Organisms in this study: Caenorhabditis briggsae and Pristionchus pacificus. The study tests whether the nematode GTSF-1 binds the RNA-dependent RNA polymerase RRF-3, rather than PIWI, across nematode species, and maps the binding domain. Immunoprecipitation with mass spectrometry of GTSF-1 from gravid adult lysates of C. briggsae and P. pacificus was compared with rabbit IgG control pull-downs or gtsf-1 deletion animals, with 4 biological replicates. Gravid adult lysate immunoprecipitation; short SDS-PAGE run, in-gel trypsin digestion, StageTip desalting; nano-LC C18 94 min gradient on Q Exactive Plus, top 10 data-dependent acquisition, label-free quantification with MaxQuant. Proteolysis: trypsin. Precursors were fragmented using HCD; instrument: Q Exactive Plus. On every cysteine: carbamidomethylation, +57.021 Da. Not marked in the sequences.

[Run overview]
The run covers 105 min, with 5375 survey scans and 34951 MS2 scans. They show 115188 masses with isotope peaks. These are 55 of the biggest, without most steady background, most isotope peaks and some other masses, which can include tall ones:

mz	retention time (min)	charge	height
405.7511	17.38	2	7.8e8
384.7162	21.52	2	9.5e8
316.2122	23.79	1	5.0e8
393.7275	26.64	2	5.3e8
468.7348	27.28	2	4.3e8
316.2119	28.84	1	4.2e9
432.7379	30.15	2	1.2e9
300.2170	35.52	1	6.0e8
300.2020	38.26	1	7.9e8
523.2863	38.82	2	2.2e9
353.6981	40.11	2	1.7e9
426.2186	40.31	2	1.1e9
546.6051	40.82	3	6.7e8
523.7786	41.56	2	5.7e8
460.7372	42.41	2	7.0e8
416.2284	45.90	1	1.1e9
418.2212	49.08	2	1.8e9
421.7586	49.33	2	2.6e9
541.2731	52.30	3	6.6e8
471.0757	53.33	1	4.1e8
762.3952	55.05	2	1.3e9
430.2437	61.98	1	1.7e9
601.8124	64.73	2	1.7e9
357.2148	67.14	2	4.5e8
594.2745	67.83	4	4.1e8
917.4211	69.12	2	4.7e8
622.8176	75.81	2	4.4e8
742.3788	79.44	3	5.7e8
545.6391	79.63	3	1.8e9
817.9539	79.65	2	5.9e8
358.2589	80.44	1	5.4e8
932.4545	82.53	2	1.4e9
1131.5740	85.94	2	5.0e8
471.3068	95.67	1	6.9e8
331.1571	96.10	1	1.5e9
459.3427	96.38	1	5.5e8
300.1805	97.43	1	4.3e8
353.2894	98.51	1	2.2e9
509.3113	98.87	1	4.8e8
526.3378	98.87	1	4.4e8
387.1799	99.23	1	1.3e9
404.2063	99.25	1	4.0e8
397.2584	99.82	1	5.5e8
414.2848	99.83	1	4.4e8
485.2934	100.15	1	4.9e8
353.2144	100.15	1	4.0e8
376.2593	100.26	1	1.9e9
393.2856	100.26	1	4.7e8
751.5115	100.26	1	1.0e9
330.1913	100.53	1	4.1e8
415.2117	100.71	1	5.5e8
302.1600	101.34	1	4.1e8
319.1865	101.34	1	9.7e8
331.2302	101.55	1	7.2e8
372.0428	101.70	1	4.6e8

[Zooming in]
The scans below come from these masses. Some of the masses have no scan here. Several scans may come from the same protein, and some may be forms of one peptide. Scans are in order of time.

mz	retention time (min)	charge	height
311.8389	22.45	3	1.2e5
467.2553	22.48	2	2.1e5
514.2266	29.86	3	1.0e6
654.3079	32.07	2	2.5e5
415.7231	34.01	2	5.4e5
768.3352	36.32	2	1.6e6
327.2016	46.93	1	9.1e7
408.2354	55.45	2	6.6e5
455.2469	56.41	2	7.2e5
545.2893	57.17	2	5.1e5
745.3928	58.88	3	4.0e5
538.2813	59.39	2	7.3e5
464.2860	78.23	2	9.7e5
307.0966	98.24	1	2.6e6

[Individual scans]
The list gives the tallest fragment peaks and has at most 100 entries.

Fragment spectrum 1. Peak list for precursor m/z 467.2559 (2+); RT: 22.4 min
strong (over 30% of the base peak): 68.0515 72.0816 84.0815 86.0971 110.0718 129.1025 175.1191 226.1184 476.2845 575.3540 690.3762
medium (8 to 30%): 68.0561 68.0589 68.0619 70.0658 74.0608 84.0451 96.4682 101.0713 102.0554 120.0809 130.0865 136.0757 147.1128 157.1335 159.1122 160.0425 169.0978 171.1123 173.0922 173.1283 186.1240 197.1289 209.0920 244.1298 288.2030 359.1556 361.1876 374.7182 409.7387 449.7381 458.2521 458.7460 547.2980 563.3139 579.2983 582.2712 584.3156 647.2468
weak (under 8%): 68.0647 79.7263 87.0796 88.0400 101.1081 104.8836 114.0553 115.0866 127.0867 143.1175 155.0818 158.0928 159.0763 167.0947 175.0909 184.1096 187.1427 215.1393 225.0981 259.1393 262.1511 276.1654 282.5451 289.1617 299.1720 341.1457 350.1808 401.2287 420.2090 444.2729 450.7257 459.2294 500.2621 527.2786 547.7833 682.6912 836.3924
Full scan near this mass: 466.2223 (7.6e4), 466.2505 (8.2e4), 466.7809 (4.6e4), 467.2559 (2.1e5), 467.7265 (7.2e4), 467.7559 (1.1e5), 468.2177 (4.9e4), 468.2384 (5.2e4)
Annotated peaks: 690.3762 (y6); 72.0816 (imm V); 86.0971 (imm L/I); 84.0815 (imm K-NH3); 575.3540 (y5); 476.2845 (y4); 175.1191 (y1); 226.1184 (b2-H2O); 458.7460 (parent-NH3++); 359.1556 (b3); 409.7387 (y7++); 244.1298 (b2); 458.2521 (parent-H2O++); 74.0608 (imm T); 158.0928 (y1-NH3); 276.1654 (y2); 88.0400 (a1); 341.1457 (b3-H2O); 401.2287 (y7-NH3++); 101.1081 (imm K); 259.1393 (y2-NH3)
Best hit: DKDVSLTR (90%)
Source protein: Ribosome assembly factor mrt4 (WBGene00276562, A0A454XQY2, Pristionchus pacificus)

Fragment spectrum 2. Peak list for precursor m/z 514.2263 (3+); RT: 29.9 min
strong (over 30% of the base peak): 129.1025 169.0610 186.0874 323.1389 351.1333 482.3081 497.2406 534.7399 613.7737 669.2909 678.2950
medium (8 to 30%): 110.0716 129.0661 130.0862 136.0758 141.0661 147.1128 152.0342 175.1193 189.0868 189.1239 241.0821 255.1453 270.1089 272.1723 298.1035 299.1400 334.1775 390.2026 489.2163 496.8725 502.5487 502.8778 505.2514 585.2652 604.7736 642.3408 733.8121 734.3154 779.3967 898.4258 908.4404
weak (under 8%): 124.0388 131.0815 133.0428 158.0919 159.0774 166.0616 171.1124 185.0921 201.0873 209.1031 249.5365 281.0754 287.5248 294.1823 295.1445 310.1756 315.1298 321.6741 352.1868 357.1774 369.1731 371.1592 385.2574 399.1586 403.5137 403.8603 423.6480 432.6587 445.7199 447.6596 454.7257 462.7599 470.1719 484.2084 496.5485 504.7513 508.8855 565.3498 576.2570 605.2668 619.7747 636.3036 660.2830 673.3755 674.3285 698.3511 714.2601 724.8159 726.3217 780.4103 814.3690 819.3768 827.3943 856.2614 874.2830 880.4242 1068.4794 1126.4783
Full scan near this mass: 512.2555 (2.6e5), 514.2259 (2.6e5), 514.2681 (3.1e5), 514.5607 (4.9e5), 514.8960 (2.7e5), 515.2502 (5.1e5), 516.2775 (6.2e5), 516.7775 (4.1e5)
Annotated peaks: 678.2950 (y11++); 186.0874 (b2); 613.7737 (y10++); 669.2909 (y11-H2O++); 169.0610 (b2-NH3); 482.3081 (y4); 534.7399 (y8++); 642.3408 (y5); 272.1723 (y2); 604.7736 (y10-H2O++); 298.1035 (b3-NH3); 175.1193 (y1); 779.3967 (y6); 141.0661 (internal-GT-H2O); 585.2652 (y9++); 734.3154 (y12-NH3++ isotope); 110.0716 (imm H); 733.8121 (y12-NH3++); 390.2026 (y6++); 908.4404 (y7); 255.1453 (y2-NH3); 133.0428 (imm C(cam)); 315.1298 (b3); 158.0919 (a2); 454.7257 (y7++); 576.2570 (y9-H2O++); 1068.4794 (y8); 605.2668 (y10-NH3++); 159.0774 (internal-GT); 321.6741 (y5++); 445.7199 (y7-H2O++); 385.2574 (y3); 131.0815 (internal-GT-CO)
Best hit: GQEGTCEHCPLPR (99%)
Source protein: Nematode cuticle collagen N-terminal domain-containing protein (WBGene00112378, A0A8R1UGV3, Pristionchus pacificus)

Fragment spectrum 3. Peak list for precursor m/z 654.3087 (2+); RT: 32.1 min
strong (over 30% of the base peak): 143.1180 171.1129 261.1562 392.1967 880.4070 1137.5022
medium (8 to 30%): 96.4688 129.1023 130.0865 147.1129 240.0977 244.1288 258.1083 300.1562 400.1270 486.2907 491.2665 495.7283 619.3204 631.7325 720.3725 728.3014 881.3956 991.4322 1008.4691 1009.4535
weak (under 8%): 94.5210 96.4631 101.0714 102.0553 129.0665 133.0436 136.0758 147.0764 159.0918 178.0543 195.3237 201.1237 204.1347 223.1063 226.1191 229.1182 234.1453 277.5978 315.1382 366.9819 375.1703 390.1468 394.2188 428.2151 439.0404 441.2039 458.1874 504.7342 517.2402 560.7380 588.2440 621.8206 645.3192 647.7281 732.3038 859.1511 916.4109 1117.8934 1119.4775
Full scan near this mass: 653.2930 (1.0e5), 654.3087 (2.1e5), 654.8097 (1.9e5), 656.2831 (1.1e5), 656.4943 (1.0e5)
Annotated peaks: 143.1180 (a2); 171.1129 (b2); 392.1967 (y3); 880.4070 (y7); 261.1562 (y2); 1137.5022 (y9); 720.3725 (y6); 129.1023 (y1-H2O); 1008.4691 (y8); 147.1129 (y1); 491.2665 (y4); 240.0977 (internal-EQ-H2O); 495.7283 (y8-H2O++); 300.1562 (b3); 258.1083 (internal-EQ); 619.3204 (y5); 991.4322 (y8-NH3); 130.0865 (y1-NH3); 244.1288 (y2-NH3); 102.0553 (imm E); 101.0714 (imm Q); 504.7342 (y8++); 916.4109 (b8); 428.2151 (b4); 560.7380 (y9-NH3++); 390.1468 (internal-QCT); 133.0436 (imm C(cam)); 588.2440 (b5); 375.1703 (y3-NH3); 229.1182 (internal-VE); 201.1237 (internal-VE-CO)
Best hit: AVEQCTQVMNK (99%)
Source protein: 1-acyl-sn-glycerol-3-phosphate acyltransferase (WBGene00276056, A0A2A6CRI7, Pristionchus pacificus)

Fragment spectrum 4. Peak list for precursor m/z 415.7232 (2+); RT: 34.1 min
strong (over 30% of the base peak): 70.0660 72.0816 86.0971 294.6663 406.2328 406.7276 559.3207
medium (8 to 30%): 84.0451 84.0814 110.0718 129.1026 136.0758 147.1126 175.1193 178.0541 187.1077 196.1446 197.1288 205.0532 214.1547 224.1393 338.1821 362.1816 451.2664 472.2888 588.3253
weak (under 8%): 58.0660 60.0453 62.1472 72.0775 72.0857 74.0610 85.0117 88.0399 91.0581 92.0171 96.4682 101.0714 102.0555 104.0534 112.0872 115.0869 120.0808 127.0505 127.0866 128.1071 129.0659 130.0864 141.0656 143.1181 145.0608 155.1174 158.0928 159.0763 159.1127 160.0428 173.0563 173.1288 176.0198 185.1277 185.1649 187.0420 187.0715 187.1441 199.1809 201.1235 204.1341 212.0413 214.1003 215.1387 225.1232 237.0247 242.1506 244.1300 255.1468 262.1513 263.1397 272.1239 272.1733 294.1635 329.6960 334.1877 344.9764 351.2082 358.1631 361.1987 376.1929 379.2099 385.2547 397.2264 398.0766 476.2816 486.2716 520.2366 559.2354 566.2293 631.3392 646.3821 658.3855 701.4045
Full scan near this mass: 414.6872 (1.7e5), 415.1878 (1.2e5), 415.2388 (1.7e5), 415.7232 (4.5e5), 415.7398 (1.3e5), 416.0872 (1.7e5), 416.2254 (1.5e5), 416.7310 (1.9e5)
Annotated peaks: 72.0816 (imm V); 86.0971 (imm L/I); 559.3207 (y5); 70.0660 (imm P); 175.1193 (y1); 472.2888 (y4); 173.0563 (b2); 272.1733 (y2); 272.1239 (b3); 658.3855 (y6); 385.2547 (y3); 145.0608 (a2); 112.0872 (imm R-NH3); 88.0399 (imm D); 60.0453 (imm S); 244.1300 (a3); 158.0928 (y1-NH3); 329.6960 (y6++); 255.1468 (y2-NH3)
Best hit: GDVSSLPR (99%)
Source protein: ubiquitinyl hydrolase 1 (WBGene00113286, A0A2A6BG66, Pristionchus pacificus)

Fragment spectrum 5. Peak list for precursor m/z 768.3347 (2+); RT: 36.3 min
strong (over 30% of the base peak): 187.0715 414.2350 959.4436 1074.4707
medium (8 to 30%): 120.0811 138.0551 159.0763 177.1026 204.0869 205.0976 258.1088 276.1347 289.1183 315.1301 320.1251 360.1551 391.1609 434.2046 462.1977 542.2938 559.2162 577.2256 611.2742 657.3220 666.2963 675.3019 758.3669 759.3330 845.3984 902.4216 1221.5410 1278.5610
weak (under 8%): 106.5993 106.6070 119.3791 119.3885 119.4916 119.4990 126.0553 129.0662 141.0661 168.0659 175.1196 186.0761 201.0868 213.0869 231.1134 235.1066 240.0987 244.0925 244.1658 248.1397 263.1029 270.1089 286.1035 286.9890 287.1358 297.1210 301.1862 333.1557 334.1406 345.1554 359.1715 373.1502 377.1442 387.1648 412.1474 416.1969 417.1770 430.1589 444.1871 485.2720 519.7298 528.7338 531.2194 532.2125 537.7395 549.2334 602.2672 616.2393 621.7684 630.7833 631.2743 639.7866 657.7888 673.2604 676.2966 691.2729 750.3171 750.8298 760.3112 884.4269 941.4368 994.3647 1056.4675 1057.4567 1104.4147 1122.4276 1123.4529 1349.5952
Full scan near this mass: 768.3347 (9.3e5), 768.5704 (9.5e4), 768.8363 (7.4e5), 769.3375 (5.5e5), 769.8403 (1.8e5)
Annotated peaks: 1074.4707 (y12); 959.4436 (y11); 414.2350 (y4); 187.0715 (b2); 902.4216 (y10); 120.0811 (imm F); 258.1088 (b3); 675.3019 (y15++); 434.2046 (a5); 391.1609 (internal-AGFD); 845.3984 (y9); 315.1301 (b4); 542.2938 (y6); 1278.5610 (y14); 758.3669 (y8); 1221.5410 (y13); 759.3330 (parent-H2O++); 462.1977 (b5); 159.0763 (a2); 657.3220 (y7); 611.2742 (y13++); 177.1026 (internal-GF-CO); 666.2963 (y15-H2O++); 276.1347 (internal-AGF); 205.0976 (internal-GF); 577.2256 (b6); 320.1251 (internal-GFD); 559.2162 (b6-H2O); 639.7866 (y14++); 444.1871 (b5-H2O); 1056.4675 (y12-H2O); 1349.5952 (y15); 263.1029 (internal-FD); 630.7833 (y14-H2O++); 244.1658 (y2); 244.0925 (internal-DGA); 287.1358 (a4); 1104.4147 (b13-H2O); 1122.4276 (b13); 537.7395 (y12++); 485.2720 (y5); 301.1862 (y3); 201.0868 (internal-EA); 240.0987 (b3-H2O); 549.2334 (a6); 941.4368 (y11-H2O); 673.2604 (b8-H2O); 129.0662 (internal-AG); 631.2743 (y14-NH3++); 602.2672 (y13-H2O++); 528.7338 (y12-H2O++); 377.1442 (internal-GFDG); 235.1066 (internal-FD-CO); 297.1210 (b4-H2O); 691.2729 (b8); 616.2393 (b7-H2O)
Best hit: GEAGFDGGSTDGAP[Oxidation]GPK (90%)
Source protein: Nematode cuticle collagen N-terminal domain-containing protein (WBGene00112378, A0A8R1UGV3, Pristionchus pacificus)

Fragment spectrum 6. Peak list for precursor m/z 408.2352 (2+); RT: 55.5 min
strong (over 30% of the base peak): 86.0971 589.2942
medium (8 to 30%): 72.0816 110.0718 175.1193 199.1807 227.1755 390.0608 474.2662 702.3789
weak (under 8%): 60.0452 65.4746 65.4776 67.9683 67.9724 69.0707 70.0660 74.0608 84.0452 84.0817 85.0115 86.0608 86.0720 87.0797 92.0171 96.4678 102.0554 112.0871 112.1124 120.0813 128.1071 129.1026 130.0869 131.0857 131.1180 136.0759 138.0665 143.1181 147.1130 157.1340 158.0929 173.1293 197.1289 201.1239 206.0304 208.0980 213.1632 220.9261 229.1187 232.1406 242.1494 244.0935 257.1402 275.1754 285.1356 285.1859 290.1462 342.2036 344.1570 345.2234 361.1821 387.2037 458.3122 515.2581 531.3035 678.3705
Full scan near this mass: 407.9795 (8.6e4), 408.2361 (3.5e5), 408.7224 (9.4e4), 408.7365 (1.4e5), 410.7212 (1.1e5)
Annotated peaks: 86.0971 (imm L/I); 589.2942 (y5); 199.1807 (a2); 175.1193 (y1); 702.3789 (y6); 474.2662 (y4); 227.1755 (b2); 361.1821 (y3); 342.2036 (b3); 112.0871 (imm R-NH3); 158.0929 (y1-NH3); 201.1239 (internal-LD-CO); 344.1570 (y3-NH3); 229.1187 (internal-LD); 290.1462 (y2)
Best hit: ILDLADR (65%) or IIDLADR (30%)
The sequence fits with Ile and with Leu.
Source protein: ubiquitinyl hydrolase 1 (WBGene00113286, A0A2A6BG66, Pristionchus pacificus)

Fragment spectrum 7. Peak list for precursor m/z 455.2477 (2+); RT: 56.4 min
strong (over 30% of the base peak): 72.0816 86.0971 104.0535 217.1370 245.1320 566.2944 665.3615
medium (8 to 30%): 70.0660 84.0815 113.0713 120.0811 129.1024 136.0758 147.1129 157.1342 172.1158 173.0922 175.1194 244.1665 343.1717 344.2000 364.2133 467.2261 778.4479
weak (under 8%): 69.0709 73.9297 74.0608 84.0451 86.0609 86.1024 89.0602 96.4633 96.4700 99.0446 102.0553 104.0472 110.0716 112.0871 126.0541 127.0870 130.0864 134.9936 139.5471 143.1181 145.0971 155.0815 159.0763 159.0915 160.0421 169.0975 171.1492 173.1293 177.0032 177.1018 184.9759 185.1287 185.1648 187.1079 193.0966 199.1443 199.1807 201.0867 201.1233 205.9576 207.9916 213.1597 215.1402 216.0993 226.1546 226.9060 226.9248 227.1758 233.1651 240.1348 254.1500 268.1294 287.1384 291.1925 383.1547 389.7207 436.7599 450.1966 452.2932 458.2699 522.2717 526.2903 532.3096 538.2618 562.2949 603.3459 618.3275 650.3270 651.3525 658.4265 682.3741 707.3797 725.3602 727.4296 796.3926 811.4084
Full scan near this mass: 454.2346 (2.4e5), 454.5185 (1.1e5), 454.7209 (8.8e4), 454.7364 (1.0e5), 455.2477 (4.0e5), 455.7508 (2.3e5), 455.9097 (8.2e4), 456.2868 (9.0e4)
Annotated peaks: 86.0971 (imm L/I); 217.1370 (a2); 665.3615 (y5); 245.1320 (b2); 72.0816 (imm V); 566.2944 (y4); 104.0535 (imm M); 136.0758 (imm Y); 175.1194 (y1); 467.2261 (y3); 778.4479 (y6); 344.2000 (b3); 102.0553 (imm E); 171.1492 (internal-VV-CO); 185.1648 (internal-LV-CO); 213.1597 (internal-LV); 84.0451 (imm E-H2O); 199.1443 (internal-VV); 112.0871 (imm R-NH3); 450.1966 (y3-NH3); 287.1384 (y2-NH3)
Best hit: MLVVYER (95%)
Source protein: 1-acyl-sn-glycerol-3-phosphate acyltransferase (WBGene00276056, A0A2A6CRI7, Pristionchus pacificus)

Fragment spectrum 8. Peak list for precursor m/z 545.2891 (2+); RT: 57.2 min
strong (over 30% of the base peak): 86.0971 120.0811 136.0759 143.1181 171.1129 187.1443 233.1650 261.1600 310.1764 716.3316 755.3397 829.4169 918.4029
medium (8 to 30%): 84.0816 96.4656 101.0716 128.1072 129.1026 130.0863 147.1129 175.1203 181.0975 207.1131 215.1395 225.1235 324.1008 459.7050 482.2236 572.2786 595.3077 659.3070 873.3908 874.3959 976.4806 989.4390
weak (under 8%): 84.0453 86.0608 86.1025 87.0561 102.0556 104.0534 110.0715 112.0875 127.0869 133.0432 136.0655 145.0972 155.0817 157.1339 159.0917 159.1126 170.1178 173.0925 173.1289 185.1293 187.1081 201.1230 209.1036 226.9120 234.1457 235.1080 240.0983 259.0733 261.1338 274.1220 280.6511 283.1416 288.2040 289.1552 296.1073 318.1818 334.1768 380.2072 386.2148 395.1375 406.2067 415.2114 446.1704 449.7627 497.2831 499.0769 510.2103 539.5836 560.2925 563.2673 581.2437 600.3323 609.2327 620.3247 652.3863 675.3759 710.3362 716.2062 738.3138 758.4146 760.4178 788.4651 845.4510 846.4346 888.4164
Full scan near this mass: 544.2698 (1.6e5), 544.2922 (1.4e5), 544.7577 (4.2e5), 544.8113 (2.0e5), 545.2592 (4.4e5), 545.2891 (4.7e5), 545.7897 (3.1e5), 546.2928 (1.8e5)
Annotated peaks: 86.0971 (imm L/I); 233.1650 (a2); 829.4169 (y9); 261.1600 (b2); 716.3316 (y8); 120.0811 (imm F); 659.3070 (y7); 175.1203 (y1); 976.4806 (y10); 572.2786 (y6); 406.2067 (y9-H2O++); 415.2114 (y9++); 386.2148 (y4); 84.0453 (imm E-H2O); 102.0556 (imm E); 112.0875 (imm R-NH3); 318.1818 (internal-FLG)
Best hit: LFLGSGEGGPR (95%)
Source protein: ubiquitinyl hydrolase 1 (WBGene00113286, A0A2A6BG66, Pristionchus pacificus)
Probably mixed in: VAYCLGDYK, charge 2, m/z 544.76; its peaks: 147.1129 (y1); 171.1129 (b2); 310.1764 (y2); 334.1768 (b3); 482.2236 (y4); 595.3077 (y5); 755.3397 (y6); 918.4029 (y7); 989.4390 (y8)

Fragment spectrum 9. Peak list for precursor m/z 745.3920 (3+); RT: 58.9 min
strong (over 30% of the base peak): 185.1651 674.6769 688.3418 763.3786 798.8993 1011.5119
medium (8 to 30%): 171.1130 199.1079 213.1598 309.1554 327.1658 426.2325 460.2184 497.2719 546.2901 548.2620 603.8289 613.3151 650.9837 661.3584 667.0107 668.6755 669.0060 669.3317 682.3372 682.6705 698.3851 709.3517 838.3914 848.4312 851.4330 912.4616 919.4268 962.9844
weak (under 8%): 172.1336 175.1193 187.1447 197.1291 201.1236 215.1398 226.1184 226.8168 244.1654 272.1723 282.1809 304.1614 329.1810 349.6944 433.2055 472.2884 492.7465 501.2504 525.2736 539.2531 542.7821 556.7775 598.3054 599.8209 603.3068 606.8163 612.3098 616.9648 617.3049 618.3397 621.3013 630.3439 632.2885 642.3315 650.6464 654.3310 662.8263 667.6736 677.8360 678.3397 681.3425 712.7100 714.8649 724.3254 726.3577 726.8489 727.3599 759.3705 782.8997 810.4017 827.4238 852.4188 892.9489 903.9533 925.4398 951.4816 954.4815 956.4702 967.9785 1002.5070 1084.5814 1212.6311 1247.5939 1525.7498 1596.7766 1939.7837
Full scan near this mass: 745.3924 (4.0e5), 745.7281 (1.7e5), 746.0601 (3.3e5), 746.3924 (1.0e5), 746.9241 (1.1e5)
Annotated peaks: 674.6769 (y18+++); 1011.5119 (y18++); 798.8993 (y14++); 763.3786 (y13++); 185.1651 (a2); 912.4616 (y16++); 848.4312 (y15++); 327.1658 (internal-PTQ); 698.3851 (y6); 497.2719 (internal-PTQVA); 213.1598 (b2); 426.2325 (internal-PTQV); 962.9844 (y17++); 309.1554 (internal-PTQ-H2O); 1525.7498 (y13); 956.4702 (y8); 903.9533 (y16-NH3++); 175.1193 (y1); 598.3054 (y10-NH3++); 827.4238 (y7); 662.8263 (y11-NH3++); 349.6944 (y6++); 810.4017 (y7-NH3); 542.7821 (y9++); 606.8163 (y10++); 272.1723 (y2); 472.2884 (y4); 1212.6311 (y10); 329.1810 (internal-TQV); 1596.7766 (y14); 1002.5070 (y18-H2O++)
Best hit: VIPTQVAPSEQKEEPESLPR (99%)
Source protein: ubiquitinyl hydrolase 1 (WBGene00113286, A0A2A6BG66, Pristionchus pacificus)

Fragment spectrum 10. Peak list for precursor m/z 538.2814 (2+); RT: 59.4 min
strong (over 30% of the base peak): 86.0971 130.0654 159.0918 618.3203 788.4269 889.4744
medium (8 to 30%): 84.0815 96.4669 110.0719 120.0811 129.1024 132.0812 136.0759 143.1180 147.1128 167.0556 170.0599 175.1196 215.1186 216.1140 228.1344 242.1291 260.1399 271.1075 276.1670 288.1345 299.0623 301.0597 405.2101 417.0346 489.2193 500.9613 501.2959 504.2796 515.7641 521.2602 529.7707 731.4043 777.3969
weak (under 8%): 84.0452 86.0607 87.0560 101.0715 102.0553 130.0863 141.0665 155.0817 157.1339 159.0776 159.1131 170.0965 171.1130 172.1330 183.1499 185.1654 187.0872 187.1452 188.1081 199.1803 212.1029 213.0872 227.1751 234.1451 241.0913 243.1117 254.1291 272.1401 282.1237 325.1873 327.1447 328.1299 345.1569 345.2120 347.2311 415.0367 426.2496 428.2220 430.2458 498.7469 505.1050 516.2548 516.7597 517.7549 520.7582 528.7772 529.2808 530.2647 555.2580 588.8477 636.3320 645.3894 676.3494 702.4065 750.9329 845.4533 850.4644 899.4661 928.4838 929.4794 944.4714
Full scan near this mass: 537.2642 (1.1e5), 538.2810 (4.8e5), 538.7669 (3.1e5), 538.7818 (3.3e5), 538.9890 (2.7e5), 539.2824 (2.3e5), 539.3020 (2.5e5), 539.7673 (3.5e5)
Annotated peaks: 159.0918 (imm W); 788.4269 (y7); 86.0971 (imm L/I); 889.4744 (y8); 618.3203 (y5); 276.1670 (y2); 288.1345 (b2); 260.1399 (a2); 405.2101 (y3); 175.1196 (y1); 731.4043 (y6); 504.2796 (y4); 529.7707 (parent-NH3++); 228.1344 (internal-IN); 143.1180 (internal-GI-CO); 529.2808 (parent-H2O++); 141.0665 (internal-TG-H2O); 84.0452 (imm E-H2O); 327.1447 (b3-H2O); 555.2580 (b5-NH3); 345.1569 (b3); 102.0553 (imm E); 87.0560 (imm N); 159.0776 (internal-TG); 171.1130 (internal-GI)
Best hit: WTGINVETR (99%)
Source protein: 1-acyl-sn-glycerol-3-phosphate acyltransferase (WBGene00276056, A0A2A6CRI7, Pristionchus pacificus)

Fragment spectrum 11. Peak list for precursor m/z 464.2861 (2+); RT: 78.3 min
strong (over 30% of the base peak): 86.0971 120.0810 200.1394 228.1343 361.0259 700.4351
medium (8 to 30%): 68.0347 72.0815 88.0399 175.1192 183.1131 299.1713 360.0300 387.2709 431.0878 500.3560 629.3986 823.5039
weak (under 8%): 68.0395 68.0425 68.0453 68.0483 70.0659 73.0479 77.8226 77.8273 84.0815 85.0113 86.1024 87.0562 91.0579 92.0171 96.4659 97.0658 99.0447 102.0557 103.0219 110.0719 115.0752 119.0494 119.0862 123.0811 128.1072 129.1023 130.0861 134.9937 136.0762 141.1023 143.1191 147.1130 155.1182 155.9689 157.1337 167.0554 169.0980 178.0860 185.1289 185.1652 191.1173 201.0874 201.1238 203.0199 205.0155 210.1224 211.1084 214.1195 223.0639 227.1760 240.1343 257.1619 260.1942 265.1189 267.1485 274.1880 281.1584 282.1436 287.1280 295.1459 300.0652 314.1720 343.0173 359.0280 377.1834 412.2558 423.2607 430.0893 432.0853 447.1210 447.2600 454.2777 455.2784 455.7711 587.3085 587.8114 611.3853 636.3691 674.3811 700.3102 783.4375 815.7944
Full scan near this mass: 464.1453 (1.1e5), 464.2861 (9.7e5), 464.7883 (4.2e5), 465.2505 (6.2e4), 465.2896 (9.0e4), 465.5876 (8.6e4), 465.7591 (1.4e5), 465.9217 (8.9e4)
Annotated peaks: 200.1394 (a2); 700.4351 (y6); 86.0971 (imm L/I); 228.1343 (b2); 629.3986 (y5); 500.3560 (y4); 175.1192 (y1); 387.2709 (y3); 72.0815 (imm V); 299.1713 (b3); 87.0562 (a1); 636.3691 (b6-H2O); 274.1880 (y2); 157.1337 (internal-LA-CO); 185.1289 (internal-LA); 102.0557 (imm E); 314.1720 (internal-LAE); 282.1436 (b3-NH3); 455.7711 (parent-NH3++); 611.3853 (y5-H2O); 227.1760 (internal-LI); 201.0874 (internal-AE); 455.2784 (parent-H2O++); 211.1084 (b2-NH3); 257.1619 (y2-NH3); 210.1224 (b2-H2O); 281.1584 (b3-H2O)
Best hit: NLAELIVR (95%)
Source protein: ubiquitinyl hydrolase 1 (WBGene00113286, A0A2A6BG66, Pristionchus pacificus)

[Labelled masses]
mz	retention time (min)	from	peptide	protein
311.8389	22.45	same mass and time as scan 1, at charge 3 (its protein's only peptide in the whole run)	DKDVSLTR	Ribosome assembly factor mrt4 (A0A454XQY2) (rests on one peptide)
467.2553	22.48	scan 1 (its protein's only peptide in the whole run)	DKDVSLTR	Ribosome assembly factor mrt4 (A0A454XQY2) (rests on one peptide)
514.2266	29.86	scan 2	GQEGTCEHCPLPR	Nematode cuticle collagen N-terminal domain-containing protein (A0A8R1UGV3)
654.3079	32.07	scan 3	AVEQCTQVMNK	1-acyl-sn-glycerol-3-phosphate acyltransferase (A0A2A6CRI7)
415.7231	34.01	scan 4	GDVSSLPR	ubiquitinyl hydrolase 1 (A0A2A6BG66)
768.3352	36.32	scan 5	GEAGFDGGSTDGAP[Oxidation]GPK	Nematode cuticle collagen N-terminal domain-containing protein (A0A8R1UGV3)
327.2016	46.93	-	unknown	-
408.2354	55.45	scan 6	ILDLADR (I or L uncertain)	ubiquitinyl hydrolase 1 (A0A2A6BG66)
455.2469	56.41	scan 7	MLVVYER	1-acyl-sn-glycerol-3-phosphate acyltransferase (A0A2A6CRI7)
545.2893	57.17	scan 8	LFLGSGEGGPR	ubiquitinyl hydrolase 1 (A0A2A6BG66)
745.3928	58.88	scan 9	VIPTQVAPSEQKEEPESLPR	ubiquitinyl hydrolase 1 (A0A2A6BG66)
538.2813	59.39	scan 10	WTGINVETR	1-acyl-sn-glycerol-3-phosphate acyltransferase (A0A2A6CRI7)
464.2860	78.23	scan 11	NLAELIVR	ubiquitinyl hydrolase 1 (A0A2A6BG66)
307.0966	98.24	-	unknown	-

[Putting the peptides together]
- Scans 2 and 5: 2 peptides of Nematode cuticle collagen N-terminal domain-containing protein (WBGene00112378, A0A8R1UGV3, Pristionchus pacificus). These scans cover residues 285-301 and 326-338 of its 343 residues.
- Scans 3, 7 and 10: 3 peptides of 1-acyl-sn-glycerol-3-phosphate acyltransferase (WBGene00276056, A0A2A6CRI7, Pristionchus pacificus). These scans cover residues 52-60, 133-143 and 235-241 of its 260 residues.
- Scans 4, 6, 8, 9 and 11: 5 peptides of ubiquitinyl hydrolase 1 (WBGene00113286, A0A2A6BG66, Pristionchus pacificus). These scans cover residues 473-480, 1500-1510, 1526-1545, 1563-1570 and 2357-2363 of its 2893 residues.